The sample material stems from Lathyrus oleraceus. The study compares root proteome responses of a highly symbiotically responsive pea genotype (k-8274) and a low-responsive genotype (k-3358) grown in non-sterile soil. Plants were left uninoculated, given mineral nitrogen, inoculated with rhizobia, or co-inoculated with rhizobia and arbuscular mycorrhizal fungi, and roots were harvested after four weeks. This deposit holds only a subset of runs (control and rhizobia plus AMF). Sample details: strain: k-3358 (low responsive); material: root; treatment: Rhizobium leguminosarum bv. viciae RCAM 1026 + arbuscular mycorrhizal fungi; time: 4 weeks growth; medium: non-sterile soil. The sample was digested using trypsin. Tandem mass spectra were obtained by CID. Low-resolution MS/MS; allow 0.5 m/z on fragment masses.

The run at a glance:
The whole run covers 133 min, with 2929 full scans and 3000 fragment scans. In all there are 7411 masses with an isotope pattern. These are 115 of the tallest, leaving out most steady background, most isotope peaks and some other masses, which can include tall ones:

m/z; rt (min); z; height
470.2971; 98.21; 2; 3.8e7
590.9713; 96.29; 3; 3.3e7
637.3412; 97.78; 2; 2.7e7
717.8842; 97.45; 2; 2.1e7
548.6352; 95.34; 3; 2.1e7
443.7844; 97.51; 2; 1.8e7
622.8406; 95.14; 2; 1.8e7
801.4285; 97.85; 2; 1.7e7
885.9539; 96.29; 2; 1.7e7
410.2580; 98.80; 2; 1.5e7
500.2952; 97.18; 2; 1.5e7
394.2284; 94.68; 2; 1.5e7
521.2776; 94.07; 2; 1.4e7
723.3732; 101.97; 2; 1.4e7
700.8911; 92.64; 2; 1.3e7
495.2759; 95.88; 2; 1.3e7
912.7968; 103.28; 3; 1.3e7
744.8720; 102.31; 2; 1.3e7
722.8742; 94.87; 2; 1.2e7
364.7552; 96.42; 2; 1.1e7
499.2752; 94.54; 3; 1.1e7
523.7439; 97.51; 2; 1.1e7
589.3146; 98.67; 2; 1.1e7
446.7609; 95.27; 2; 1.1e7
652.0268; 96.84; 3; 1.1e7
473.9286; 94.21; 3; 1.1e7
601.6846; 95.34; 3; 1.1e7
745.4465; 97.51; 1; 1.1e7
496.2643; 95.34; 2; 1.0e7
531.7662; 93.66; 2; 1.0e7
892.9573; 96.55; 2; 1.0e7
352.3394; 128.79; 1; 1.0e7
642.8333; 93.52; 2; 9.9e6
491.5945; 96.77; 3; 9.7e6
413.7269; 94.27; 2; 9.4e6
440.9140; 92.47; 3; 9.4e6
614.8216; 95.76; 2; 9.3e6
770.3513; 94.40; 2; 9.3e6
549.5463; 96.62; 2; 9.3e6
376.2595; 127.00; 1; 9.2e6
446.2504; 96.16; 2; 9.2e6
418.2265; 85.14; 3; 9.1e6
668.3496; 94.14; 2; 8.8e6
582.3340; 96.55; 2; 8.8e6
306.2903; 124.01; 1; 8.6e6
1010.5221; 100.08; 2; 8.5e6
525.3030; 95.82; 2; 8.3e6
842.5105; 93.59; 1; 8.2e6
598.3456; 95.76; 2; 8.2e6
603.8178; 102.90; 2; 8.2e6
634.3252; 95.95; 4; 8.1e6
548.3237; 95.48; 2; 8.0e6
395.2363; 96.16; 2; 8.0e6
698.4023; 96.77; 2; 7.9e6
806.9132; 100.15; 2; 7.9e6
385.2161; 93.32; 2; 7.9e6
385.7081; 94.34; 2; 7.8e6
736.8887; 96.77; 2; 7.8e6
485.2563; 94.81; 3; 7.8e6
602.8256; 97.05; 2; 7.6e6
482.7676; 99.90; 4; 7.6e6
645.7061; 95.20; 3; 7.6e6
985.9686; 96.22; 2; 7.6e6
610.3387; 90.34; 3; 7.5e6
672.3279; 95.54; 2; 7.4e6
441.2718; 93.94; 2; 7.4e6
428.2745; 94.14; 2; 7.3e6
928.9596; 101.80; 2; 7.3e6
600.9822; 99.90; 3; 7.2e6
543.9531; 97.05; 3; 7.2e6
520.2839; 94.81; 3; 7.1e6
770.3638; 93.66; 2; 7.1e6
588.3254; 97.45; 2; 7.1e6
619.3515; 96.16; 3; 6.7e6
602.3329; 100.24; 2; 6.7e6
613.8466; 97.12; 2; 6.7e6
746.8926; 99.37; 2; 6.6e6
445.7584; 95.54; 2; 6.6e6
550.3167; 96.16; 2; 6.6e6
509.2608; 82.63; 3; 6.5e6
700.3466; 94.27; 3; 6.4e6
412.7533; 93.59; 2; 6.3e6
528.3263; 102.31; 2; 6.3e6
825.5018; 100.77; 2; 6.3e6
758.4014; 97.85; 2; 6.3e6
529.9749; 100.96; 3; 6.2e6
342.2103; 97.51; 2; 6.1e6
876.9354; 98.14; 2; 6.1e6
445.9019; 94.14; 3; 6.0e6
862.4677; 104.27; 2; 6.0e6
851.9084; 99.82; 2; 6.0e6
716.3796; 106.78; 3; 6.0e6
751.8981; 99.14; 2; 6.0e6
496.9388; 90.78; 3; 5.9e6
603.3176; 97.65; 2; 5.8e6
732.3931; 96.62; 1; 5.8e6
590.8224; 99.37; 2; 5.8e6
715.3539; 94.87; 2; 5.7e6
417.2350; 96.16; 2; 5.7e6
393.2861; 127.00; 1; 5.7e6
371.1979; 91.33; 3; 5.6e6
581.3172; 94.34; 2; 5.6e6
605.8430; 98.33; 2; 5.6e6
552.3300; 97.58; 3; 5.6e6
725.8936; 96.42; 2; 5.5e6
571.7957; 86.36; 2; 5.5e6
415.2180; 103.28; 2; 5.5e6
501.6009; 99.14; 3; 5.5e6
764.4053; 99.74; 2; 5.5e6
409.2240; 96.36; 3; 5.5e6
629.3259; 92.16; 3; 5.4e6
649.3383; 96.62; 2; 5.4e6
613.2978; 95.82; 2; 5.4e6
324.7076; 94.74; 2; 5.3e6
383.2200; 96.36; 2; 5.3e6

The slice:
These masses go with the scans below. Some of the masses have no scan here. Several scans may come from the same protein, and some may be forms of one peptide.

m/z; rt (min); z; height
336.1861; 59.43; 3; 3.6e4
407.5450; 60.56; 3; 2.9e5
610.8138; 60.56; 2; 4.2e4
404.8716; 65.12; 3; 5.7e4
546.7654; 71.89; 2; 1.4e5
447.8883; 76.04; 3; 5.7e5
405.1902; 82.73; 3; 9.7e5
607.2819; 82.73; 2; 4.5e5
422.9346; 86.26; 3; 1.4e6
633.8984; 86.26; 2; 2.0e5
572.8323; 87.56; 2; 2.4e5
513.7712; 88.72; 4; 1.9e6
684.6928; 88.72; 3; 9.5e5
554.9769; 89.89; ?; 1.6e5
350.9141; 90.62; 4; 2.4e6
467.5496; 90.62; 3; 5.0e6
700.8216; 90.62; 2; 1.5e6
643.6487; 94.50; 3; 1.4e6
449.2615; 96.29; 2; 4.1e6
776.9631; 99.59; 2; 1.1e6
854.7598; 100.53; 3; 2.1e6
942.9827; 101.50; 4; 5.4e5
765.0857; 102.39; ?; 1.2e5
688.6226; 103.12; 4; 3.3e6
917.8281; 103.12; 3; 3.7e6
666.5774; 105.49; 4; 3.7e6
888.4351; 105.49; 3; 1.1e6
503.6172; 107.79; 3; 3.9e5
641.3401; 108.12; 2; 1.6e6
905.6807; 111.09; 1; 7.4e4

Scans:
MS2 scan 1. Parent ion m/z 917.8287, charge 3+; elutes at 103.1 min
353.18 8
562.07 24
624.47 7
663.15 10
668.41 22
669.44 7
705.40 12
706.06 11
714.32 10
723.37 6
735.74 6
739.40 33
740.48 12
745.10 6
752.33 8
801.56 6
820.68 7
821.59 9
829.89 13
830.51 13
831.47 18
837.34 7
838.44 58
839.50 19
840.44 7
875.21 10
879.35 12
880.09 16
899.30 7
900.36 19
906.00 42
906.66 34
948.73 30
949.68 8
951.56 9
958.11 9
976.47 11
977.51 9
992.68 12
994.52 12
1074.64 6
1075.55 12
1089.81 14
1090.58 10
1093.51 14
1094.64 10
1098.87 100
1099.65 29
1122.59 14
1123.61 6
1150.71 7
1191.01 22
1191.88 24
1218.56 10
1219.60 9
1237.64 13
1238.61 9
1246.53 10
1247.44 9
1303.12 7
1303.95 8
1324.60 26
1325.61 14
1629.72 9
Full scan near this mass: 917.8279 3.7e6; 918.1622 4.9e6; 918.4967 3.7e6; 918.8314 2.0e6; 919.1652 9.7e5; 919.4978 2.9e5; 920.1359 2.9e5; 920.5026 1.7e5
Candidates, best first:
- ELQGKPDLIVGNYSDGNIVASLLAHK (confident, 99%)
From: Sucrose synthase (Sus1, Q9T0M9)
Identified fragments:
353.18 8 b3-H2O+
562.07 24 y11++
624.47 7 none
663.15 10 y13++
668.41 22 y6+
669.44 7 y6+ M+1
705.40 12 b13-H2O++
706.06 11 none
714.32 10 b13++
723.37 6 none
735.74 6 none
739.40 33 y7+
740.48 12 y7+ M+1
745.10 6 none
752.33 8 none
801.56 6 y15++
820.68 7 none
821.59 9 none
829.89 13 y16++
830.51 13 none
831.47 18 none
837.34 7 y24+++
838.44 58 y8+
839.50 19 y8+ M+1
840.44 7 none
875.21 10 none
879.35 12 y17++
880.09 16 none
899.30 7 none
900.36 19 none
906.00 42 none
906.66 34 none
948.73 30 none
949.68 8 none
951.56 9 y9+
958.11 9 none
976.47 11 b9-H2O+
977.51 9 none
992.68 12 y19++
994.52 12 b9+
1074.64 6 none
1075.55 12 b10-H2O+
1089.81 14 none
1090.58 10 none
1093.51 14 b10+
1094.64 10 b10+ M+1
1098.87 100 y21++
1099.65 29 none
1122.59 14 y11+
1123.61 6 y11+ M+1
1150.71 7 b11+
1191.01 22 y23++
1191.88 24 none
1218.56 10 none
1219.60 9 none
1237.64 13 y12+
1238.61 9 y12+ M+1
1246.53 10 none
1247.44 9 none
1303.12 7 none
1303.95 8 none
1324.60 26 y13+
1325.61 14 y13+ M+1
1629.72 9 b15+

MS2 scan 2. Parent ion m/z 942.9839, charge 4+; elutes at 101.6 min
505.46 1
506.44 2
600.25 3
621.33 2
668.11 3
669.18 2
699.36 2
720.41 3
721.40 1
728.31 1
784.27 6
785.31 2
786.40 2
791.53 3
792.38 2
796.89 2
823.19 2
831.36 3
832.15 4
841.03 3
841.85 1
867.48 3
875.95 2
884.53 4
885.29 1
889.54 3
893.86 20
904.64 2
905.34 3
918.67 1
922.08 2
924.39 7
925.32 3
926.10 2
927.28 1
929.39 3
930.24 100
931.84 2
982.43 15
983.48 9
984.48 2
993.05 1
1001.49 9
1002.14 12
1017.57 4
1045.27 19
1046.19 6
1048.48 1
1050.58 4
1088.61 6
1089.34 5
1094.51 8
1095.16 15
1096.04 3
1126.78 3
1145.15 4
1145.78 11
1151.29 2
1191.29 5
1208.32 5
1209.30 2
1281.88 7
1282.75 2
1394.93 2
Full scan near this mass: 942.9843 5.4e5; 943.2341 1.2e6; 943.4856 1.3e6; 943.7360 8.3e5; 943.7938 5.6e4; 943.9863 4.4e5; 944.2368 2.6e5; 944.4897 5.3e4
Candidates, best first:
- VVHGIDVFDPKFNIVSPGADQTIYFPYTETSRR (confident, 99%)
From: Sucrose synthase (Sus1, Q9T0M9)
Identified fragments:
505.46 1 none
506.44 2 none
600.25 3 none
621.33 2 none
668.11 3 none
669.18 2 none
699.36 2 none
720.41 3 b7+
721.40 1 b7+ M+1
728.31 1 none
784.27 6 none
785.31 2 none
786.40 2 none
791.53 3 b14++
792.38 2 none
796.89 2 none
823.19 2 none
831.36 3 none
832.15 4 none
841.03 3 b15++
841.85 1 none
867.48 3 b8+
875.95 2 none
884.53 4 b16++
885.29 1 none
889.54 3 none
893.86 20 none
904.64 2 none
905.34 3 none
918.67 1 none
922.08 2 none
924.39 7 none
925.32 3 none
926.10 2 none
927.28 1 none
929.39 3 none
930.24 100 y24+++
931.84 2 none
982.43 15 b9+
983.48 9 b9+ M+1
984.48 2 none
993.05 1 none
1001.49 9 y17++
1002.14 12 none
1017.57 4 none
1045.27 19 y18++
1046.19 6 none
1048.48 1 none
1050.58 4 none
1088.61 6 none
1089.34 5 none
1094.51 8 y19++
1095.16 15 none
1096.04 3 none
1126.78 3 none
1145.15 4 none
1145.78 11 none
1151.29 2 y20++
1191.29 5 none
1208.32 5 y21++
1209.30 2 none
1281.88 7 y22++
1282.75 2 none
1394.93 2 none

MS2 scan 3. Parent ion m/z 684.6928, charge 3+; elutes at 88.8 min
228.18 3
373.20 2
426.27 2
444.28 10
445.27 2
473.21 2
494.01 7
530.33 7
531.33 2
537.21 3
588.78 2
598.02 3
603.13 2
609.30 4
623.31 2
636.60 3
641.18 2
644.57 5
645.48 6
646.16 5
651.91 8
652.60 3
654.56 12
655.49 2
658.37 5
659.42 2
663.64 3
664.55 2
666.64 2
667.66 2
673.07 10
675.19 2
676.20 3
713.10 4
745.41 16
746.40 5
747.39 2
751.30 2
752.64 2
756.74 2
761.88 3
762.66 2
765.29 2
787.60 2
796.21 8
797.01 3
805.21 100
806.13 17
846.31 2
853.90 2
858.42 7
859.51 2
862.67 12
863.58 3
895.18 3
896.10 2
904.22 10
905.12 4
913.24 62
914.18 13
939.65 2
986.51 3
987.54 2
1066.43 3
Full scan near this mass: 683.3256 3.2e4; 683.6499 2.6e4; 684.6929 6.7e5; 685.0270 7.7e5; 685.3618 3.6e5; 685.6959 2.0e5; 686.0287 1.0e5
Candidates, best first:
- VKTDPSHWDKISQGGLQR (confident, 99%)
From: Sucrose synthase (Sus1, Q9T0M9)
Identified fragments:
228.18 3 b2+
373.20 2 y7++
426.27 2 none
444.28 10 b4+
445.27 2 b4+ M+1
473.21 2 none
494.01 7 y9++
530.33 7 y5+
531.33 2 y5+ M+1
537.21 3 none
588.78 2 none
598.02 3 b10++
603.13 2 none
609.30 4 none
623.31 2 none
636.60 3 none
641.18 2 none
644.57 5 y11++
645.48 6 none
646.16 5 none
651.91 8 y17+++
652.60 3 none
654.56 12 b11++
655.49 2 none
658.37 5 y6+
659.42 2 y6+ M+1
663.64 3 none
664.55 2 none
666.64 2 none
667.66 2 none
673.07 10 none
675.19 2 none
676.20 3 none
713.10 4 y12++
745.41 16 y7+
746.40 5 y7+ M+1
747.39 2 none
751.30 2 none
752.64 2 none
756.74 2 none
761.88 3 b13++
762.66 2 none
765.29 2 none
787.60 2 none
796.21 8 none
797.01 3 none
805.21 100 y14++
806.13 17 none
846.31 2 none
853.90 2 none
858.42 7 y8+
859.51 2 y8+ M+1
862.67 12 y15++
863.58 3 none
895.18 3 none
896.10 2 none
904.22 10 y16-H2O++
905.12 4 none
913.24 62 y16++
914.18 13 none
939.65 2 none
986.51 3 y9+
987.54 2 y9+ M+1
1066.43 3 b9+

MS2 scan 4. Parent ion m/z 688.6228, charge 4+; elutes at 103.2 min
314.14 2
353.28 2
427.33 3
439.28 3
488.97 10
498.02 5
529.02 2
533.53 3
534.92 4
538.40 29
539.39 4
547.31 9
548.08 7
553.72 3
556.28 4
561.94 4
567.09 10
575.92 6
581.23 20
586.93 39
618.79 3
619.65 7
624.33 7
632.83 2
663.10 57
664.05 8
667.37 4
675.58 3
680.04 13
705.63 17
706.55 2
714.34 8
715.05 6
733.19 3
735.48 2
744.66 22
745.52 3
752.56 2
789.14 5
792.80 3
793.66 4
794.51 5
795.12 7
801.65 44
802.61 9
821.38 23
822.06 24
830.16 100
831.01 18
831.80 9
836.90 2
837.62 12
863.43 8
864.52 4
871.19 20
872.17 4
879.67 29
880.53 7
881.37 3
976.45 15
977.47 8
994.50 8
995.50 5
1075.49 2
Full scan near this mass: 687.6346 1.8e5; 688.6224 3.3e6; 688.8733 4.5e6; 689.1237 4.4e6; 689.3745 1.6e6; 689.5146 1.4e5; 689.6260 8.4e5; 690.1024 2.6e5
The same neutral mass as scan 1, in a different charge state and at about the same time. Recurring here: that scan's b9+, b13++, y13++, y15++, y16++ and y17++.
Candidates, best first:
- ELQGKPDLIVGNYSDGNIVASLLAHK (confident, 99%)
From: Sucrose synthase (Sus1, Q9T0M9)
Identified fragments:
314.14 2 none
353.28 2 b3-H2O+
427.33 3 none
439.28 3 none
488.97 10 none
498.02 5 none
529.02 2 none
533.53 3 none
534.92 4 none
538.40 29 b5-H2O+ or b10-H2O++
539.39 4 none
547.31 9 b10++
548.08 7 none
553.72 3 none
556.28 4 b5+
561.94 4 none
567.09 10 none
575.92 6 none
581.23 20 y5+
586.93 39 y17+++
618.79 3 none
619.65 7 none
624.33 7 none
632.83 2 none
663.10 57 y13++
664.05 8 none
667.37 4 none
675.58 3 none
680.04 13 none
705.63 17 b13-H2O++
706.55 2 none
714.34 8 b13++
715.05 6 none
733.19 3 none
735.48 2 none
744.66 22 y14++
745.52 3 none
752.56 2 none
789.14 5 none
792.80 3 none
793.66 4 none
794.51 5 none
795.12 7 none
801.65 44 y15++
802.61 9 none
821.38 23 none
822.06 24 none
830.16 100 y16++
831.01 18 none
831.80 9 none
836.90 2 none
837.62 12 none
863.43 8 none
864.52 4 none
871.19 20 none
872.17 4 none
879.67 29 y17++
880.53 7 none
881.37 3 none
976.45 15 b9-H2O+
977.47 8 b9-H2O+ M+1
994.50 8 b9+
995.50 5 b9+ M+1
1075.49 2 none

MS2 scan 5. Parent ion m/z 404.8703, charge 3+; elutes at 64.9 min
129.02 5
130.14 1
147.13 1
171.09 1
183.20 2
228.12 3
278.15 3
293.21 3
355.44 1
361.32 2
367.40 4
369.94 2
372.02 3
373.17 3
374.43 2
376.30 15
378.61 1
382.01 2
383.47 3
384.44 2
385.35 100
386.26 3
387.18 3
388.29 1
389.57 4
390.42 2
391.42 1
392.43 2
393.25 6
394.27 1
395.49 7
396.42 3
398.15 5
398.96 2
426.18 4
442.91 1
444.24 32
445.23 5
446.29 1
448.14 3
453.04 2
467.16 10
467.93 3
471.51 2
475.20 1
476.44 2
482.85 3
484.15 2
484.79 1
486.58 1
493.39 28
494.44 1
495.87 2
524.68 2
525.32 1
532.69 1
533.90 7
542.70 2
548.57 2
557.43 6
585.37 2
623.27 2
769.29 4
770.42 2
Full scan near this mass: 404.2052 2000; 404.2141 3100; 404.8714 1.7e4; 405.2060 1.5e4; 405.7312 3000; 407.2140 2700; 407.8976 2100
Compared with scan 3, this peptide measures about 839.47 Da lighter. Recurring here: scan 3's b2+ and b4+. Shifted by that mass, divided by the ion's charge: that scan's y14++ to 385.35 (y6++ here), y16++ to 493.39 (y8++ here).
Candidates, best first:
- VKTDPSHWDK (confident, 99%)
From: Sucrose synthase (Sus1, Q9T0M9)
Identified fragments:
129.02 5 y1-H2O+
130.14 1 none
147.13 1 none
171.09 1 none
183.20 2 none
228.12 3 b2+
278.15 3 none
293.21 3 none
355.44 1 none
361.32 2 none
367.40 4 none
369.94 2 none
372.02 3 none
373.17 3 none
374.43 2 none
376.30 15 y6-H2O++
378.61 1 none
382.01 2 none
383.47 3 none
384.44 2 none
385.35 100 y6++
386.26 3 none
387.18 3 none
388.29 1 none
389.57 4 none
390.42 2 none
391.42 1 none
392.43 2 none
393.25 6 none
394.27 1 none
395.49 7 none
396.42 3 none
398.15 5 none
398.96 2 none
426.18 4 b4-H2O+
442.91 1 none
444.24 32 b4+
445.23 5 b4+ M+1
446.29 1 none
448.14 3 y3+
453.04 2 none
467.16 10 b8-H2O++
467.93 3 none
471.51 2 none
475.20 1 none
476.44 2 none
482.85 3 none
484.15 2 none
484.79 1 none
486.58 1 none
493.39 28 y8++
494.44 1 none
495.87 2 none
524.68 2 none
525.32 1 none
532.69 1 none
533.90 7 b9++
542.70 2 none
548.57 2 none
557.43 6 y9++
585.37 2 y4+
623.27 2 none
769.29 4 y6+
770.42 2 y6+ M+1

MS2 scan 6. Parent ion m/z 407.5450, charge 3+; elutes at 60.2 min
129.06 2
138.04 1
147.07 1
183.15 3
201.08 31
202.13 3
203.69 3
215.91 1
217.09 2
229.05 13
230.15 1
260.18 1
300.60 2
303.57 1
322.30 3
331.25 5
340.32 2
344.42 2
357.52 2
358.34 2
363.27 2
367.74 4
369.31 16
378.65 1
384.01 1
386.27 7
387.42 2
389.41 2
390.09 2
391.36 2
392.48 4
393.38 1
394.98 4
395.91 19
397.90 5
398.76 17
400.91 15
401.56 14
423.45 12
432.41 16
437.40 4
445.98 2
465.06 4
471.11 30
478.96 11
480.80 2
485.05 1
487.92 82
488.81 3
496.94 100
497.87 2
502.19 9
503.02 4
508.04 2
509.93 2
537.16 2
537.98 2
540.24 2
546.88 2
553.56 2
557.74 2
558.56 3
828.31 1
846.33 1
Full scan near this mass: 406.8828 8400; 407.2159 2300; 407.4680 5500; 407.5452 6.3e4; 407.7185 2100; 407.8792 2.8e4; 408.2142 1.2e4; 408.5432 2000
Candidates, best first:
- DLEEKAEMKK (confident, 99%)
From: Sucrose synthase (Sus1, Q9T0M9)
Identified fragments:
129.06 2 none
138.04 1 none
147.07 1 none
183.15 3 none
201.08 31 a2+
202.13 3 none
203.69 3 y3++
215.91 1 none
217.09 2 none
229.05 13 b2+
230.15 1 none
260.18 1 none
300.60 2 none
303.57 1 none
322.30 3 none
331.25 5 none
340.32 2 none
344.42 2 none
357.52 2 none
358.34 2 none
363.27 2 none
367.74 4 y6++
369.31 16 y9+++
378.65 1 none
384.01 1 none
386.27 7 none
387.42 2 none
389.41 2 none
390.09 2 none
391.36 2 none
392.48 4 none
393.38 1 none
394.98 4 none
395.91 19 none
397.90 5 none
398.76 17 none
400.91 15 none
401.56 14 precursor-H2O+++
423.45 12 y7-H2O++
432.41 16 y7++
437.40 4 none
445.98 2 none
465.06 4 none
471.11 30 none
478.96 11 none
480.80 2 none
485.05 1 none
487.92 82 y8-H2O++
488.81 3 none
496.94 100 y8++
497.87 2 none
502.19 9 none
503.02 4 none
508.04 2 none
509.93 2 none
537.16 2 none
537.98 2 none
540.24 2 none
546.88 2 none
553.56 2 y9++
557.74 2 none
558.56 3 none
828.31 1 none
846.33 1 none

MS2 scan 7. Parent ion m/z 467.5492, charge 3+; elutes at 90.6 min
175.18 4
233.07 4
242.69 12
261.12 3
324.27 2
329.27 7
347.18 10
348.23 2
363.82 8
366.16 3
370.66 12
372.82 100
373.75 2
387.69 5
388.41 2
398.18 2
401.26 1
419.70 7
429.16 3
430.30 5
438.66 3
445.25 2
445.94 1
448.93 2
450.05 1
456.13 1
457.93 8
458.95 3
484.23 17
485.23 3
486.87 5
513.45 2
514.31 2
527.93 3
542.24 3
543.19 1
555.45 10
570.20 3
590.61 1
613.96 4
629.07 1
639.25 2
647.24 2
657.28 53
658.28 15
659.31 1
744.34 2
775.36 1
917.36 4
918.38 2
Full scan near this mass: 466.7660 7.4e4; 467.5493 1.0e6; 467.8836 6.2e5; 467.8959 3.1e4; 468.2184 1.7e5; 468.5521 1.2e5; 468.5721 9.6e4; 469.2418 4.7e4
Candidates, best first:
- SGFHIDPYHGDR (confident, 99%)
From: Sucrose synthase (Sus1, Q9T0M9)
Identified fragments:
175.18 4 y1+
233.07 4 none
242.69 12 y4++
261.12 3 none
324.27 2 y5++
329.27 7 none
347.18 10 y3+
348.23 2 none
363.82 8 y6-H2O++
366.16 3 none
370.66 12 y9+++
372.82 100 y6++
373.75 2 none
387.69 5 none
388.41 2 none
398.18 2 none
401.26 1 none
419.70 7 none
429.16 3 b4+
430.30 5 y7++
438.66 3 none
445.25 2 none
445.94 1 none
448.93 2 none
450.05 1 none
456.13 1 none
457.93 8 none
458.95 3 none
484.23 17 y4+
485.23 3 y4+ M+1
486.87 5 y8++
513.45 2 none
514.31 2 none
527.93 3 b9++
542.24 3 b5+
543.19 1 b5+ M+1
555.45 10 y9++
570.20 3 none
590.61 1 none
613.96 4 b11++
629.07 1 none
639.25 2 b6-H2O+
647.24 2 y5+
657.28 53 b6+ or y11++
658.28 15 none
659.31 1 none
744.34 2 y6+
775.36 1 none
917.36 4 b8+
918.38 2 b8+ M+1

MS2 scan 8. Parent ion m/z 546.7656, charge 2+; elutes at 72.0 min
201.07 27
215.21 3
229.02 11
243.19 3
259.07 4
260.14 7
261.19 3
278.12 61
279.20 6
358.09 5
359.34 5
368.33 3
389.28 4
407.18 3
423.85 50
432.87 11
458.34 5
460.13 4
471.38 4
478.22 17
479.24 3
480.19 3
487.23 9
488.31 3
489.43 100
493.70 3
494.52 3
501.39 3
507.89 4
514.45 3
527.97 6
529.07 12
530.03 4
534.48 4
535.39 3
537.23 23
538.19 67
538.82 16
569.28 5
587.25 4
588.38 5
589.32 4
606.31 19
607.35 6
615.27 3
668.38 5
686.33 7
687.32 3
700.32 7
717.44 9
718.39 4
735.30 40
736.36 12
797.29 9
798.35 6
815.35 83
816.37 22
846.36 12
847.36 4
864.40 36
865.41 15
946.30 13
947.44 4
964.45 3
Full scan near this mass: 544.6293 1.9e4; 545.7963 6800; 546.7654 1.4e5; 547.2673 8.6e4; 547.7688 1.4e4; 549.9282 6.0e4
Against scan 6, this peptide measures about 128.10 Da lighter. The peaks in common include that scan's b2+. Shifted by that mass, divided by the ion's charge: that scan's y8++ to 432.87 (y7++ here), y9++ to 489.43 (y8++ here).
Candidates, best first:
- DLEEKAEMK (confident, 99%)
From: Sucrose synthase (Sus1, Q9T0M9)
Identified fragments:
201.07 27 a2+
215.21 3 none
229.02 11 b2+
243.19 3 none
259.07 4 none
260.14 7 y2-H2O+
261.19 3 none
278.12 61 y2+
279.20 6 none
358.09 5 b3+
359.34 5 none
368.33 3 none
389.28 4 none
407.18 3 y3+
423.85 50 y7-H2O++
432.87 11 y7++
458.34 5 none
460.13 4 y4-H2O+
471.38 4 none
478.22 17 y4+
479.24 3 y4+ M+1
480.19 3 none
487.23 9 b4+
488.31 3 b4+ M+1
489.43 100 y8++
493.70 3 none
494.52 3 none
501.39 3 none
507.89 4 none
514.45 3 none
527.97 6 none
529.07 12 none
530.03 4 none
534.48 4 none
535.39 3 none
537.23 23 none
538.19 67 precursor-H2O++
538.82 16 none
569.28 5 none
587.25 4 a5+
588.38 5 y5-H2O+
589.32 4 none
606.31 19 y5+
607.35 6 y5+ M+1
615.27 3 b5+
668.38 5 b6-H2O+
686.33 7 b6+
687.32 3 b6+ M+1
700.32 7 none
717.44 9 none
718.39 4 none
735.30 40 y6+
736.36 12 y6+ M+1
797.29 9 b7-H2O+
798.35 6 none
815.35 83 b7+
816.37 22 b7+ M+1
846.36 12 y7-H2O+
847.36 4 none
864.40 36 y7+
865.41 15 y7+ M+1
946.30 13 b8+
947.44 4 b8+ M+1
964.45 3 none

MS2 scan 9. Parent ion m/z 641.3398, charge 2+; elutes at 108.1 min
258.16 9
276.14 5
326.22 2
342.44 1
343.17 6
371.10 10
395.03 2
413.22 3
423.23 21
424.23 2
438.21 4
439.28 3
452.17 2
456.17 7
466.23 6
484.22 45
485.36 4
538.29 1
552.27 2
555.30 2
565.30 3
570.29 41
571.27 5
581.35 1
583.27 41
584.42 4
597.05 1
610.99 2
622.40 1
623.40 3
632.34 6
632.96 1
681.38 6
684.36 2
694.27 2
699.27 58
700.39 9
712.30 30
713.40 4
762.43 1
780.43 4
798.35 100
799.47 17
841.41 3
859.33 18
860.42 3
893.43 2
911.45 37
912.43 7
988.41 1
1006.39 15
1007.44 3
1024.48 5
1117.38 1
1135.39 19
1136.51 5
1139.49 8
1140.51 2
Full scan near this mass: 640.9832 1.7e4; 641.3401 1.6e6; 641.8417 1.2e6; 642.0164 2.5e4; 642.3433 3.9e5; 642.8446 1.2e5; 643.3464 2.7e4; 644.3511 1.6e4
Candidates, best first:
- AADLLVEFFEK (confident, 99%)
From: Sucrose synthase (Sus1, Q9T0M9)
Identified fragments:
258.16 9 b3+ or y2-H2O+
276.14 5 y2+
326.22 2 none
342.44 1 none
343.17 6 a4+
371.10 10 b4+
395.03 2 none
413.22 3 none
423.23 21 y3+
424.23 2 y3+ M+1
438.21 4 none
439.28 3 none
452.17 2 none
456.17 7 none
466.23 6 b5-H2O+
484.22 45 b5+
485.36 4 b5+ M+1
538.29 1 none
552.27 2 y4-H2O+
555.30 2 none
565.30 3 b6-H2O+
570.29 41 y4+
571.27 5 y4+ M+1
581.35 1 none
583.27 41 b6+
584.42 4 b6+ M+1
597.05 1 none
610.99 2 none
622.40 1 none
623.40 3 none
632.34 6 precursor-H2O++
632.96 1 none
681.38 6 y5-H2O+
684.36 2 none
694.27 2 b7-H2O+
699.27 58 y5+
700.39 9 y5+ M+1
712.30 30 b7+
713.40 4 b7+ M+1
762.43 1 none
780.43 4 y6-H2O+
798.35 100 y6+
799.47 17 y6+ M+1
841.41 3 b8-H2O+
859.33 18 b8+
860.42 3 b8+ M+1
893.43 2 y7-H2O+
911.45 37 y7+
912.43 7 y7+ M+1
988.41 1 b9-H2O+
1006.39 15 b9+
1007.44 3 none
1024.48 5 y8+
1117.38 1 none
1135.39 19 b10+
1136.51 5 b10+ M+1
1139.49 8 y9+
1140.51 2 y9+ M+1

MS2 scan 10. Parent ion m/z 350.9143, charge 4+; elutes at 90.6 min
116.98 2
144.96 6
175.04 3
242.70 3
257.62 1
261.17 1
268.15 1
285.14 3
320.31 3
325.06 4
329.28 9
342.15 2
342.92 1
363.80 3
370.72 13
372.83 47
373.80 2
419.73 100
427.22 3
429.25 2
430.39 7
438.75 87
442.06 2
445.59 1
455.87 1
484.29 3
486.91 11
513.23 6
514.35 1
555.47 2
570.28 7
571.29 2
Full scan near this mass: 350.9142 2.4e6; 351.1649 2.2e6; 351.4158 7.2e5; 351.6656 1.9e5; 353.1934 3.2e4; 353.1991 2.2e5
Same neutral mass as scan 7, in a different charge state and at about the same time. The peaks in common include that scan's y1+, y4+, y6++, y7++, y8++ and y9+++.
Candidates, best first:
- SGFHIDPYHGDR (confident, 99%)
From: Sucrose synthase (Sus1, Q9T0M9)
Identified fragments:
116.98 2 a2+
144.96 6 b2+
175.04 3 y1+
242.70 3 none
257.62 1 none
261.17 1 none
268.15 1 none
285.14 3 none
320.31 3 b6-H2O++
325.06 4 y8+++
329.28 9 b6++
342.15 2 none
342.92 1 none
363.80 3 y6-H2O++
370.72 13 y9+++
372.83 47 y6++
373.80 2 none
419.73 100 y10+++
427.22 3 none
429.25 2 none
430.39 7 y7++
438.75 87 y11+++
442.06 2 none
445.59 1 none
455.87 1 none
484.29 3 y4+
486.91 11 y8++
513.23 6 none
514.35 1 none
555.47 2 none
570.28 7 none
571.29 2 none

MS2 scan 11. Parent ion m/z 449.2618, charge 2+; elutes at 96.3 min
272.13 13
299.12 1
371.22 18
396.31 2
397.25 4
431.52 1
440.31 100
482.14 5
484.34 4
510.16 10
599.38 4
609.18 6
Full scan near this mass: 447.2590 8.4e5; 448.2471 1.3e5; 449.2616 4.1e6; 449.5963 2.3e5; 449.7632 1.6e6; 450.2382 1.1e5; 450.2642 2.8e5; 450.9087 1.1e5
Candidates, best first:
- QGLDIVPR (confident, 99%)
From: Sucrose synthase (Sus1, Q9T0M9)
Identified fragments:
272.13 13 y2+
299.12 1 b3+
371.22 18 y3+
396.31 2 none
397.25 4 b4-NH3+
431.52 1 none
440.31 100 precursor-H2O++
482.14 5 none
484.34 4 y4+
510.16 10 b5-NH3+
599.38 4 y5+
609.18 6 b6-NH3+

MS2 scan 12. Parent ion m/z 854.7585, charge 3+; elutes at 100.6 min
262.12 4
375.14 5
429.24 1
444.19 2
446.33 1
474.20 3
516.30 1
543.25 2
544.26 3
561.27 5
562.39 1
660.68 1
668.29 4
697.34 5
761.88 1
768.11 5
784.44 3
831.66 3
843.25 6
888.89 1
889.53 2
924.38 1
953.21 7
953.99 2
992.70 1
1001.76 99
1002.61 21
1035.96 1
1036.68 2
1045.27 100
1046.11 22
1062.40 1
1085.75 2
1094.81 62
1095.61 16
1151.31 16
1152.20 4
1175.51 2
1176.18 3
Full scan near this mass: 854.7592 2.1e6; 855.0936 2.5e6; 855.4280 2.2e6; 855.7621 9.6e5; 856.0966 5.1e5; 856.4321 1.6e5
Compared with scan 2, this peptide measures about 1206.65 Da lighter. Shared peaks include that scan's y17++, y18++, y19++ and y20++.
Candidates, best first:
- FNIVSPGADQTIYFPYTETSRR (probable, 90%)
From: Sucrose synthase (Sus1, Q9T0M9)
Identified fragments:
262.12 4 b2+
375.14 5 b3+
429.24 1 none
444.19 2 none
446.33 1 none
474.20 3 b4+
516.30 1 none
543.25 2 b5-H2O+
544.26 3 b5-NH3+
561.27 5 b5+
562.39 1 b5+ M+1
660.68 1 none
668.29 4 y17+++
697.34 5 none
761.88 1 none
768.11 5 none
784.44 3 none
831.66 3 y13++
843.25 6 none
888.89 1 none
889.53 2 none
924.38 1 none
953.21 7 y16++
953.99 2 none
992.70 1 none
1001.76 99 y17++
1002.61 21 none
1035.96 1 none
1036.68 2 none
1045.27 100 y18++
1046.11 22 none
1062.40 1 none
1085.75 2 none
1094.81 62 y19++
1095.61 16 none
1151.31 16 y20++
1152.20 4 none
1175.51 2 none
1176.18 3 none

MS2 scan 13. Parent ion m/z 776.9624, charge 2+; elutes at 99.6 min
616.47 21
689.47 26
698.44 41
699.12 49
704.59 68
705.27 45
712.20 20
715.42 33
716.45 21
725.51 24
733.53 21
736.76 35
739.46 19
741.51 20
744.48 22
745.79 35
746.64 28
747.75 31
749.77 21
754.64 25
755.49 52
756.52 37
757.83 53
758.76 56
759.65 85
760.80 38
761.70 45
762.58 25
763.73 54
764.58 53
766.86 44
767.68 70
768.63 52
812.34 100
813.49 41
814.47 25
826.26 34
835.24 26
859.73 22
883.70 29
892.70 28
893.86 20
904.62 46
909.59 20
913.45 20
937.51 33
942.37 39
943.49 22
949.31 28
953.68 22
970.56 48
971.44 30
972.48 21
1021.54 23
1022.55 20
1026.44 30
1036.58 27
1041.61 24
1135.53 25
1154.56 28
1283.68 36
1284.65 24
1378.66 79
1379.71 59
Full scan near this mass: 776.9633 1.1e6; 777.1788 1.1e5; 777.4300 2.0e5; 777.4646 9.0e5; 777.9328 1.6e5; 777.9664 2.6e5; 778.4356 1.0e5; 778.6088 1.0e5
Candidates, best first:
- LRELVNLVVVAGDR (confident, 99%)
From: Sucrose synthase (Sus1, Q9T0M9)
Identified fragments:
616.47 21 y6+
689.47 26 none
698.44 41 none
699.12 49 none
704.59 68 none
705.27 45 none
712.20 20 none
715.42 33 y7+
716.45 21 none
725.51 24 b6+
733.53 21 none
736.76 35 none
739.46 19 none
741.51 20 none
744.48 22 none
745.79 35 none
746.64 28 none
747.75 31 none
749.77 21 none
754.64 25 none
755.49 52 none
756.52 37 none
757.83 53 none
758.76 56 none
759.65 85 none
760.80 38 none
761.70 45 none
762.58 25 none
763.73 54 none
764.58 53 none
766.86 44 none
767.68 70 precursor-H2O++
768.63 52 none
812.34 100 none
813.49 41 none
814.47 25 none
826.26 34 none
835.24 26 none
859.73 22 none
883.70 29 none
892.70 28 none
893.86 20 none
904.62 46 none
909.59 20 none
913.45 20 none
937.51 33 b8+
942.37 39 y9+
943.49 22 y9+ M+1
949.31 28 none
953.68 22 none
970.56 48 none
971.44 30 none
972.48 21 none
1021.54 23 none
1022.55 20 none
1026.44 30 none
1036.58 27 b9+
1041.61 24 y10+
1135.53 25 b10+
1154.56 28 y11+
1283.68 36 y12+
1284.65 24 y12+ M+1
1378.66 79 b13+
1379.71 59 b13+ M+1

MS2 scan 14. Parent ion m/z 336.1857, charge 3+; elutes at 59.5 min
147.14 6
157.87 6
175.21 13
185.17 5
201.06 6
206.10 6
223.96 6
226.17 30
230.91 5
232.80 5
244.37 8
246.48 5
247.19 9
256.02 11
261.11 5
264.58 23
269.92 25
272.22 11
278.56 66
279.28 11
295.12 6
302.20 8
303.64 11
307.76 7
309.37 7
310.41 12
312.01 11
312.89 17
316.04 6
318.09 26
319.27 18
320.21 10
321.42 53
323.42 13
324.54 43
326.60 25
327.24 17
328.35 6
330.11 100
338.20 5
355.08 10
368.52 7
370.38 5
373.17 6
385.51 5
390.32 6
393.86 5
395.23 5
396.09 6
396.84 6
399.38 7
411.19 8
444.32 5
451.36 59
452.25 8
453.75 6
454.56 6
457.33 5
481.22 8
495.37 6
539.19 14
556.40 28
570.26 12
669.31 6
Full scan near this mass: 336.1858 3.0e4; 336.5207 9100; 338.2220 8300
Candidates, best first:
- VRNGELYR (confident, 98%)
From: Sucrose synthase (Sus1, Q9T0M9)
Identified fragments:
147.14 6 none
157.87 6 none
175.21 13 y1+
185.17 5 none
201.06 6 none
206.10 6 none
223.96 6 none
226.17 30 y3++
230.91 5 none
232.80 5 none
244.37 8 none
246.48 5 none
247.19 9 none
256.02 11 none
261.11 5 none
264.58 23 none
269.92 25 b5-H2O++
272.22 11 none
278.56 66 b5++
279.28 11 none
295.12 6 none
302.20 8 none
303.64 11 none
307.76 7 none
309.37 7 none
310.41 12 none
312.01 11 none
312.89 17 none
316.04 6 none
318.09 26 none
319.27 18 none
320.21 10 none
321.42 53 none
323.42 13 none
324.54 43 none
326.60 25 none
327.24 17 none
328.35 6 none
330.11 100 none
338.20 5 y2+
355.08 10 none
368.52 7 none
370.38 5 b3+
373.17 6 none
385.51 5 none
390.32 6 none
393.86 5 none
395.23 5 none
396.09 6 none
396.84 6 none
399.38 7 none
411.19 8 none
444.32 5 none
451.36 59 y3+
452.25 8 y3+ M+1
453.75 6 none
454.56 6 none
457.33 5 none
481.22 8 none
495.37 6 none
539.19 14 none
556.40 28 b5+
570.26 12 none
669.31 6 b6+

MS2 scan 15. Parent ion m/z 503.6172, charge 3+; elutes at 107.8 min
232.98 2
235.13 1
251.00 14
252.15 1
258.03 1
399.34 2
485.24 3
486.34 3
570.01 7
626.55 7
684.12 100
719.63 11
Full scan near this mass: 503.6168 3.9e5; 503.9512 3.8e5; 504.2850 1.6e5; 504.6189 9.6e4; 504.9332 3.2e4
Candidates, best first:
- AADLLVEFFEKVK (confident, 99%)
From: Sucrose synthase (Sus1, Q9T0M9)
Identified fragments:
232.98 2 none
235.13 1 none
251.00 14 none
252.15 1 none
258.03 1 b3+
399.34 2 none
485.24 3 y4-H2O+
486.34 3 y4-NH3+
570.01 7 y9++
626.55 7 y10++
684.12 100 y11++
719.63 11 y12++

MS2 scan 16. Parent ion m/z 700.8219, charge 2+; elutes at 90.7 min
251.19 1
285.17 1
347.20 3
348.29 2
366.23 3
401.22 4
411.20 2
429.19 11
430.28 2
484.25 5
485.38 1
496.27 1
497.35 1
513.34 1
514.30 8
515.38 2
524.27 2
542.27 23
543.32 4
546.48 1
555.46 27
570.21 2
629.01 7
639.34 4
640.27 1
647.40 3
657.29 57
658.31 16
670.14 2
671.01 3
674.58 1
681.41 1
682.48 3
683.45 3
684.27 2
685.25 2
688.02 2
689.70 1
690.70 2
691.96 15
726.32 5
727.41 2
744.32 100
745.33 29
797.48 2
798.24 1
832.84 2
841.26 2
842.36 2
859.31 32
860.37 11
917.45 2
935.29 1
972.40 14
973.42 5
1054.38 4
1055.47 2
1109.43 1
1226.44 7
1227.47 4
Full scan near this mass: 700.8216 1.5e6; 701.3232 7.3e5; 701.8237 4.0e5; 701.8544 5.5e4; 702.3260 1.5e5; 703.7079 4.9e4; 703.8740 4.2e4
Same neutral mass as scan 7, in a different charge state and at about the same time. Shared peaks include scan 7's b4+, b5+, b8+, y3+, y4+, y5+, y6+ and y9++.
Candidates, best first:
- SGFHIDPYHGDR (confident, 99%)
From: Sucrose synthase (Sus1, Q9T0M9)
Identified fragments:
251.19 1 none
285.17 1 none
347.20 3 y3+
348.29 2 none
366.23 3 none
401.22 4 a4+
411.20 2 none
429.19 11 b4+
430.28 2 none
484.25 5 y4+
485.38 1 y4+ M+1
496.27 1 none
497.35 1 none
513.34 1 none
514.30 8 a5+
515.38 2 none
524.27 2 b5-H2O+
542.27 23 b5+
543.32 4 b5+ M+1
546.48 1 none
555.46 27 y9++
570.21 2 none
629.01 7 y10++
639.34 4 b6-H2O+
640.27 1 b6-H2O+ M+1
647.40 3 y5+
657.29 57 b6+
658.31 16 b6+ M+1
670.14 2 none
671.01 3 none
674.58 1 none
681.41 1 none
682.48 3 none
683.45 3 none
684.27 2 none
685.25 2 none
688.02 2 none
689.70 1 none
690.70 2 none
691.96 15 precursor-H2O++
726.32 5 none
727.41 2 none
744.32 100 y6+
745.33 29 y6+ M+1
797.48 2 none
798.24 1 none
832.84 2 none
841.26 2 y7-H2O+
842.36 2 none
859.31 32 y7+
860.37 11 y7+ M+1
917.45 2 b8+
935.29 1 none
972.40 14 y8+
973.42 5 y8+ M+1
1054.38 4 b9+
1055.47 2 b9+ M+1
1109.43 1 none
1226.44 7 b11+
1227.47 4 b11+ M+1

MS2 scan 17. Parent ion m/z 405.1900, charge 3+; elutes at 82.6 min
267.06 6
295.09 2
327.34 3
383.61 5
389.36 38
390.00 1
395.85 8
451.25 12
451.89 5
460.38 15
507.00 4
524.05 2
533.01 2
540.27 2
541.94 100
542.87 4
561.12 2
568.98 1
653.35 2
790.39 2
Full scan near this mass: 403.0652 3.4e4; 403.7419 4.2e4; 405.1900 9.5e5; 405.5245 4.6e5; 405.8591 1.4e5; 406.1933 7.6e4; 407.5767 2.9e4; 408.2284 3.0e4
Candidates, best first:
- MYEHIETYK (confident, 99%)
From: Sucrose synthase (Sus1, Q9T0M9)
Identified fragments:
267.06 6 a2+
295.09 2 b2+
327.34 3 y5++
383.61 5 none
389.36 38 none
390.00 1 none
395.85 8 y6++
451.25 12 y7-H2O++
451.89 5 none
460.38 15 y7++
507.00 4 none
524.05 2 none
533.01 2 none
540.27 2 y4+
541.94 100 y8++
542.87 4 none
561.12 2 b4+
568.98 1 none
653.35 2 y5+
790.39 2 y6+

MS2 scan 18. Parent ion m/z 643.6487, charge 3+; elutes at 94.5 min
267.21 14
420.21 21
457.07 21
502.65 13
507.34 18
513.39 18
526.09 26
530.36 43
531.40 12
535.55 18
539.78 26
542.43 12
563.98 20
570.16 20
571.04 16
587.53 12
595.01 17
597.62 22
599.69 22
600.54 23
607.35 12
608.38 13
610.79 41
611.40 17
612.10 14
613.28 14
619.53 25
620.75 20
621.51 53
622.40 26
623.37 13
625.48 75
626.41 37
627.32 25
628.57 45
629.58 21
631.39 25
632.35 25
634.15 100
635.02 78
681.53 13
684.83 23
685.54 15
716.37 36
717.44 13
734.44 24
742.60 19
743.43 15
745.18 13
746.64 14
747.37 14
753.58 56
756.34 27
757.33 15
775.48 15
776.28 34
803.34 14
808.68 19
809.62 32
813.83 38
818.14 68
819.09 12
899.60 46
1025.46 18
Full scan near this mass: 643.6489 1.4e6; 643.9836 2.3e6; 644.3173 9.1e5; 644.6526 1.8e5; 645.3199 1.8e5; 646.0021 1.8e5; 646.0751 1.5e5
Against scan 17, this peptide measures about 715.38 Da heavier. Shifted by that mass, divided by the ion's charge: scan 17's y5++ to 684.83 (y11++ here), y6++ to 753.58 (y12++ here), y7++ to 818.14 (y13++ here), y8++ to 899.60 (y14++ here).
Candidates, best first:
- MYEHIETYKLNGQFR (confident, 99%)
From: Sucrose synthase (Sus1, Q9T0M9)
Identified fragments:
267.21 14 a2+
420.21 21 none
457.07 21 none
502.65 13 none
507.34 18 y4+
513.39 18 y8++
526.09 26 none
530.36 43 none
531.40 12 none
535.55 18 none
539.78 26 none
542.43 12 none
563.98 20 y9++
570.16 20 none
571.04 16 none
587.53 12 none
595.01 17 none
597.62 22 none
599.69 22 none
600.54 23 none
607.35 12 none
608.38 13 none
610.79 41 none
611.40 17 none
612.10 14 none
613.28 14 none
619.53 25 none
620.75 20 none
621.51 53 y5+
622.40 26 y5+ M+1
623.37 13 none
625.48 75 none
626.41 37 none
627.32 25 none
628.57 45 y10++
629.58 21 none
631.39 25 none
632.35 25 none
634.15 100 none
635.02 78 none
681.53 13 none
684.83 23 y11++
685.54 15 none
716.37 36 y6-H2O+
717.44 13 y6-H2O+ M+1
734.44 24 y6+
742.60 19 none
743.43 15 none
745.18 13 none
746.64 14 none
747.37 14 none
753.58 56 y12++
756.34 27 none
757.33 15 none
775.48 15 none
776.28 34 none
803.34 14 b6+
808.68 19 none
809.62 32 none
813.83 38 none
818.14 68 y13++
819.09 12 none
899.60 46 y14++
1025.46 18 y8+

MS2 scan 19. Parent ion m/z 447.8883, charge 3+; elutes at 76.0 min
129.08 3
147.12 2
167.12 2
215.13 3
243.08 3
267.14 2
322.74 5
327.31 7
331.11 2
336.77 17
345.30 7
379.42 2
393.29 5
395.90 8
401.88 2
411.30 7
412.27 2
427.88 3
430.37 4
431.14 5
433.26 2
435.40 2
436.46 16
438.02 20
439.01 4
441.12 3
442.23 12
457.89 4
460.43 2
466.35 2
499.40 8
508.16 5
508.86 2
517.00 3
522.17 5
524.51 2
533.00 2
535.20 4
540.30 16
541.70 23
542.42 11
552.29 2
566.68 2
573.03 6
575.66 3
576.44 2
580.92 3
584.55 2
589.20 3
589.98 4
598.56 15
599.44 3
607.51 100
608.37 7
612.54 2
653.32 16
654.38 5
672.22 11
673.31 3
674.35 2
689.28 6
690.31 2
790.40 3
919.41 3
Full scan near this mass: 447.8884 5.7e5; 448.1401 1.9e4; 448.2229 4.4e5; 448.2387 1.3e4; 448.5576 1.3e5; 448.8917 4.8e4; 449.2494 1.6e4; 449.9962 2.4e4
Compared with scan 17, this peptide measures about 128.09 Da heavier. The peaks in common include that scan's y4+, y5+, y5++, y6+, y6++ and y8++. Moved by the same mass: scan 17's b4+ to 689.28 (b5+ here).
Candidates, best first:
- KMYEHIETYK (confident, 99%)
From: Sucrose synthase (Sus1, Q9T0M9)
Identified fragments:
129.08 3 y1-H2O+
147.12 2 none
167.12 2 none
215.13 3 none
243.08 3 b2-NH3+
267.14 2 none
322.74 5 none
327.31 7 y5++
331.11 2 none
336.77 17 none
345.30 7 none
379.42 2 none
393.29 5 none
395.90 8 y6++
401.88 2 b6++
411.30 7 y3+
412.27 2 y3+ M+1
427.88 3 none
430.37 4 none
431.14 5 none
433.26 2 none
435.40 2 none
436.46 16 none
438.02 20 none
439.01 4 none
441.12 3 none
442.23 12 precursor-H2O+++
457.89 4 none
460.43 2 none
466.35 2 none
499.40 8 none
508.16 5 none
508.86 2 none
517.00 3 none
522.17 5 none
524.51 2 none
533.00 2 none
535.20 4 b4-NH3+
540.30 16 y4+
541.70 23 y8++
542.42 11 none
552.29 2 none
566.68 2 none
573.03 6 none
575.66 3 none
576.44 2 none
580.92 3 none
584.55 2 none
589.20 3 none
589.98 4 none
598.56 15 b9++ or y9-H2O++
599.44 3 none
607.51 100 y9++
608.37 7 none
612.54 2 none
653.32 16 y5+
654.38 5 y5+ M+1
672.22 11 b5-NH3+
673.31 3 b5-NH3+ M+1
674.35 2 none
689.28 6 b5+
690.31 2 b5+ M+1
790.40 3 y6+
919.41 3 y7+

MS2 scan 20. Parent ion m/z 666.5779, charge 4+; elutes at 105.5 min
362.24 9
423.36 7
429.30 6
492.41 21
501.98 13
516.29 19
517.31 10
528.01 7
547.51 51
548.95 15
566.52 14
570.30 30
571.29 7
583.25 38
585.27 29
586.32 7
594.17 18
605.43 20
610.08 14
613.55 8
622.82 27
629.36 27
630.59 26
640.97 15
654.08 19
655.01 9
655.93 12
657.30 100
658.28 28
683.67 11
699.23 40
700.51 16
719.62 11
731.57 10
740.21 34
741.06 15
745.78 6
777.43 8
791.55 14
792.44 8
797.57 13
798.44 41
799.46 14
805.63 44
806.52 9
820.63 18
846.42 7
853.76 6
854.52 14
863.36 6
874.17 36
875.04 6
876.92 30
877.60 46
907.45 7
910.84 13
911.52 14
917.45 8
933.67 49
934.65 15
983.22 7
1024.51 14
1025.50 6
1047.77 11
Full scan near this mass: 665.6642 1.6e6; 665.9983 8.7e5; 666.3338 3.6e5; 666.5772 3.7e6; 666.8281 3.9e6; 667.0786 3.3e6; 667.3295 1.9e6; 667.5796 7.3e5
Against scan 16, the neutral mass is about 1262.65 Da heavier. Shared peaks include scan 16's b4+, b6+ and b8+.
Candidates, best first:
- SGFHIDPYHGDRAADLLVEFFEK (confident, 99%)
From: Sucrose synthase (Sus1, Q9T0M9)
Identified fragments:
362.24 9 none
423.36 7 y3+
429.30 6 b4+
492.41 21 none
501.98 13 none
516.29 19 none
517.31 10 none
528.01 7 b9++
547.51 51 b15+++
548.95 15 none
566.52 14 none
570.30 30 y4+
571.29 7 y4+ M+1
583.25 38 y15+++
585.27 29 none
586.32 7 none
594.17 18 none
605.43 20 none
610.08 14 none
613.55 8 none
622.82 27 none
629.36 27 none
630.59 26 none
640.97 15 none
654.08 19 none
655.01 9 none
655.93 12 b18+++
657.30 100 b6+
658.28 28 b6+ M+1
683.67 11 none
699.23 40 y5+
700.51 16 none
719.62 11 y12++
731.57 10 none
740.21 34 none
741.06 15 none
745.78 6 y19+++
777.43 8 none
791.55 14 none
792.44 8 none
797.57 13 none
798.44 41 y6+
799.46 14 y6+ M+1
805.63 44 y14++
806.52 9 none
820.63 18 b15++
846.42 7 none
853.76 6 none
854.52 14 none
863.36 6 none
874.17 36 y15++
875.04 6 none
876.92 30 b16++
877.60 46 none
907.45 7 none
910.84 13 none
911.52 14 y7+
917.45 8 b8+
933.67 49 b17++
934.65 15 none
983.22 7 b18++
1024.51 14 y8+
1025.50 6 y8+ M+1
1047.77 11 b19++

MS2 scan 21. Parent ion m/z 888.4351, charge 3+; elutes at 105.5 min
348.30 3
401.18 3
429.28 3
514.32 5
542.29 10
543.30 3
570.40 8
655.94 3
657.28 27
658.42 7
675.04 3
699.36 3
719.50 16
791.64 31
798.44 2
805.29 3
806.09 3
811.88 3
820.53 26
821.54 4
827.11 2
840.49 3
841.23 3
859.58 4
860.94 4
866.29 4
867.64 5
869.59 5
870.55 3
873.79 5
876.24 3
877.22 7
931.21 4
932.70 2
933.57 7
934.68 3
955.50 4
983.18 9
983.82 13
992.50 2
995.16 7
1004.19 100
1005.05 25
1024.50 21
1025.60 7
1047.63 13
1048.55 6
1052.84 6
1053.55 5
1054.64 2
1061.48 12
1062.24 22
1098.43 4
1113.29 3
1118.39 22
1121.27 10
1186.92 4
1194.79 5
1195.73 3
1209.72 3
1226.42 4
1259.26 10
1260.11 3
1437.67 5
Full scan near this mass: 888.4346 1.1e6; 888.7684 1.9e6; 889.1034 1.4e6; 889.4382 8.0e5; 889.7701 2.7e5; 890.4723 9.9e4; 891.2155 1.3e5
Same neutral mass as scan 20, at another charge and at about the same time. Shared peaks include scan 20's b15++, b17++, b18++, b19++, y5+, y6+, y8+ and y12++.
Candidates, best first:
- SGFHIDPYHGDRAADLLVEFFEK (confident, 99%)
From: Sucrose synthase (Sus1, Q9T0M9)
Identified fragments:
348.30 3 none
401.18 3 none
429.28 3 b4+
514.32 5 none
542.29 10 b5+
543.30 3 b5+ M+1
570.40 8 y4+ or y9++
655.94 3 none
657.28 27 b6+
658.42 7 b6+ M+1
675.04 3 none
699.36 3 y5+
719.50 16 y12++
791.64 31 y20+++
798.44 2 y6+
805.29 3 none
806.09 3 none
811.88 3 none
820.53 26 b15++
821.54 4 none
827.11 2 none
840.49 3 none
841.23 3 none
859.58 4 none
860.94 4 none
866.29 4 none
867.64 5 none
869.59 5 none
870.55 3 none
873.79 5 none
876.24 3 none
877.22 7 none
931.21 4 none
932.70 2 none
933.57 7 b17++
934.68 3 none
955.50 4 y16++
983.18 9 b18++
983.82 13 none
992.50 2 none
995.16 7 none
1004.19 100 y17++
1005.05 25 none
1024.50 21 y8+
1025.60 7 y8+ M+1
1047.63 13 b19++
1048.55 6 none
1052.84 6 none
1053.55 5 none
1054.64 2 none
1061.48 12 y18++
1062.24 22 none
1098.43 4 none
1113.29 3 none
1118.39 22 y19++
1121.27 10 b20++
1186.92 4 none
1194.79 5 b21++
1195.73 3 none
1209.72 3 none
1226.42 4 b11+
1259.26 10 b22++
1260.11 3 none
1437.67 5 y12+

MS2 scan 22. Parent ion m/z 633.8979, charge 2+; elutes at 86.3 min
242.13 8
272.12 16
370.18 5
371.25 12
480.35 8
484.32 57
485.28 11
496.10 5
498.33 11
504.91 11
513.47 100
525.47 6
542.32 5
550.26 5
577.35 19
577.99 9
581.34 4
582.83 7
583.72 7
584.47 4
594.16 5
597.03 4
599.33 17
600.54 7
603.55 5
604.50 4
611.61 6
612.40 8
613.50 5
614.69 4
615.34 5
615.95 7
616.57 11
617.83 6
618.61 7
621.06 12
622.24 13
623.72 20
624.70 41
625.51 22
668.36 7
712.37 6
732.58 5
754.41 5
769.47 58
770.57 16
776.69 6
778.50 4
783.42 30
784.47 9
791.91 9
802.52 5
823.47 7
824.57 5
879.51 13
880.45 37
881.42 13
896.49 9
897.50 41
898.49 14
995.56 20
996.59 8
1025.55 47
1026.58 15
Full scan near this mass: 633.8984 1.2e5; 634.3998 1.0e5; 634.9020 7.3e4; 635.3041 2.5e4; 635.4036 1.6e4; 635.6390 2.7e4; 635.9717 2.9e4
Relative to scan 11, the neutral mass is about 369.27 Da heavier. The peaks in common include scan 11's y2+, y3+, y4+ and y5+. Shifted by that mass: scan 11's b3+ to 668.36 (b6+ here).
Candidates, best first:
- IKKQGLDIVPR (confident, 99%)
From: Sucrose synthase (Sus1, Q9T0M9)
Identified fragments:
242.13 8 b2+
272.12 16 y2+
370.18 5 b3+
371.25 12 y3+
480.35 8 b4-H2O+
484.32 57 y4+
485.28 11 y4+ M+1
496.10 5 none
498.33 11 b4+
504.91 11 none
513.47 100 y9++
525.47 6 none
542.32 5 none
550.26 5 none
577.35 19 y10++
577.99 9 none
581.34 4 y5-H2O+
582.83 7 none
583.72 7 none
584.47 4 none
594.16 5 none
597.03 4 none
599.33 17 y5+
600.54 7 none
603.55 5 none
604.50 4 none
611.61 6 none
612.40 8 none
613.50 5 none
614.69 4 none
615.34 5 none
615.95 7 none
616.57 11 none
617.83 6 none
618.61 7 none
621.06 12 none
622.24 13 none
623.72 20 none
624.70 41 precursor-H2O++
625.51 22 none
668.36 7 b6+
712.37 6 y6+
732.58 5 none
754.41 5 none
769.47 58 y7+
770.57 16 y7+ M+1
776.69 6 none
778.50 4 none
783.42 30 b7+
784.47 9 b7+ M+1
791.91 9 none
802.52 5 none
823.47 7 none
824.57 5 none
879.51 13 b8-NH3+ or y8-H2O+
880.45 37 y8-NH3+
881.42 13 y8-NH3+ M+1
896.49 9 b8+
897.50 41 y8+
898.49 14 y8+ M+1
995.56 20 b9+
996.59 8 b9+ M+1
1025.55 47 y9+
1026.58 15 y9+ M+1

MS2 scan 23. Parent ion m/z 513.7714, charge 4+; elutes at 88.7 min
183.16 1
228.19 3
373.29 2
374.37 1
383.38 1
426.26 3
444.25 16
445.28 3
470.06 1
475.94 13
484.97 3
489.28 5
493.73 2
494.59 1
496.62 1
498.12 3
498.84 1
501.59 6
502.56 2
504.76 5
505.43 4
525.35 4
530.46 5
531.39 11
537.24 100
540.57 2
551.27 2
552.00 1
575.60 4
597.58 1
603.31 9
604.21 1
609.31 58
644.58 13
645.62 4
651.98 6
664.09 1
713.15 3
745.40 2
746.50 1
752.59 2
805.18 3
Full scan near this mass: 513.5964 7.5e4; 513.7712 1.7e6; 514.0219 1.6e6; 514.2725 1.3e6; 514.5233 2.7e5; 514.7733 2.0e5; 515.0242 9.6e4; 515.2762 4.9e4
The same neutral mass as scan 3, in a different charge state and at about the same time. The peaks in common include that scan's b2+, b4+, y5+, y7++, y11++, y12++, y14++ and y17+++.
Candidates, best first:
- VKTDPSHWDKISQGGLQR (confident, 99%)
From: Sucrose synthase (Sus1, Q9T0M9)
Identified fragments:
183.16 1 none
228.19 3 b2+
373.29 2 y7++
374.37 1 none
383.38 1 none
426.26 3 b4-H2O+
444.25 16 b4+
445.28 3 b4+ M+1
470.06 1 none
475.94 13 y12+++
484.97 3 y9-H2O++
489.28 5 none
493.73 2 none
494.59 1 none
496.62 1 none
498.12 3 none
498.84 1 none
501.59 6 none
502.56 2 none
504.76 5 y13+++
505.43 4 none
525.35 4 none
530.46 5 y5+
531.39 11 y14-H2O+++ or y14-NH3+++
537.24 100 y14+++
540.57 2 none
551.27 2 none
552.00 1 none
575.60 4 y15+++
597.58 1 none
603.31 9 none
604.21 1 none
609.31 58 y16+++
644.58 13 y11++
645.62 4 none
651.98 6 y17+++
664.09 1 none
713.15 3 y12++
745.40 2 none
746.50 1 none
752.59 2 none
805.18 3 y14++

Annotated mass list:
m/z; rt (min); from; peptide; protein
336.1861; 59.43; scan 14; VRNGELYR; Sus1
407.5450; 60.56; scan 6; DLEEKAEMKK; Sus1
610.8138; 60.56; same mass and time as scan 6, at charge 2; DLEEKAEMKK; Sus1
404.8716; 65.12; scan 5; VKTDPSHWDK; Sus1
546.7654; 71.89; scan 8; DLEEKAEMK; Sus1
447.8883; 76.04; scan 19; KMYEHIETYK; Sus1
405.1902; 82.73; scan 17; MYEHIETYK; Sus1
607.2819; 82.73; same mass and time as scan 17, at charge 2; MYEHIETYK; Sus1
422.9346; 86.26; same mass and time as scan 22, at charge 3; IKKQGLDIVPR; Sus1
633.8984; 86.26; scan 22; IKKQGLDIVPR; Sus1
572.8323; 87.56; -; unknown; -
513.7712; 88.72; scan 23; VKTDPSHWDKISQGGLQR; Sus1
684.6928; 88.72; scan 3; VKTDPSHWDKISQGGLQR; Sus1
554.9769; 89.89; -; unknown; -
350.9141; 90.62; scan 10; SGFHIDPYHGDR; Sus1
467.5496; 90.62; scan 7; SGFHIDPYHGDR; Sus1
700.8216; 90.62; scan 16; SGFHIDPYHGDR; Sus1
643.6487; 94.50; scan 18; MYEHIETYKLNGQFR; Sus1
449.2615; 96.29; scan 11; QGLDIVPR; Sus1
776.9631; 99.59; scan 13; LRELVNLVVVAGDR; Sus1
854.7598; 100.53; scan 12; FNIVSPGADQTIYFPYTETSRR; Sus1
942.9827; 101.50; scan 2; VVHGIDVFDPKFNIVSPGADQTIYFPYTETSRR; Sus1
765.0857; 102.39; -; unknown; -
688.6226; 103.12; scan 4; ELQGKPDLIVGNYSDGNIVASLLAHK; Sus1
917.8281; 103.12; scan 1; ELQGKPDLIVGNYSDGNIVASLLAHK; Sus1
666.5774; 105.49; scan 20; SGFHIDPYHGDRAADLLVEFFEK; Sus1
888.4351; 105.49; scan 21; SGFHIDPYHGDRAADLLVEFFEK; Sus1
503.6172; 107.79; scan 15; AADLLVEFFEKVK; Sus1
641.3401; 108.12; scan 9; AADLLVEFFEK; Sus1
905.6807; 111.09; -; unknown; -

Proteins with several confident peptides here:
- Scans 1, 2, 3, 4, 5, 6, 7, 8, 9, 10, 11, 12, 13, 14, 15, 16, 17, 18, 19, 20, 21, 22 and 23: 18 peptides of Sucrose synthase (Sus1, Q9T0M9). These scans cover residues 321-331, 401-426, 508-540, 598-611, 617-641, 650-657 and 706-746 of its 806 residues.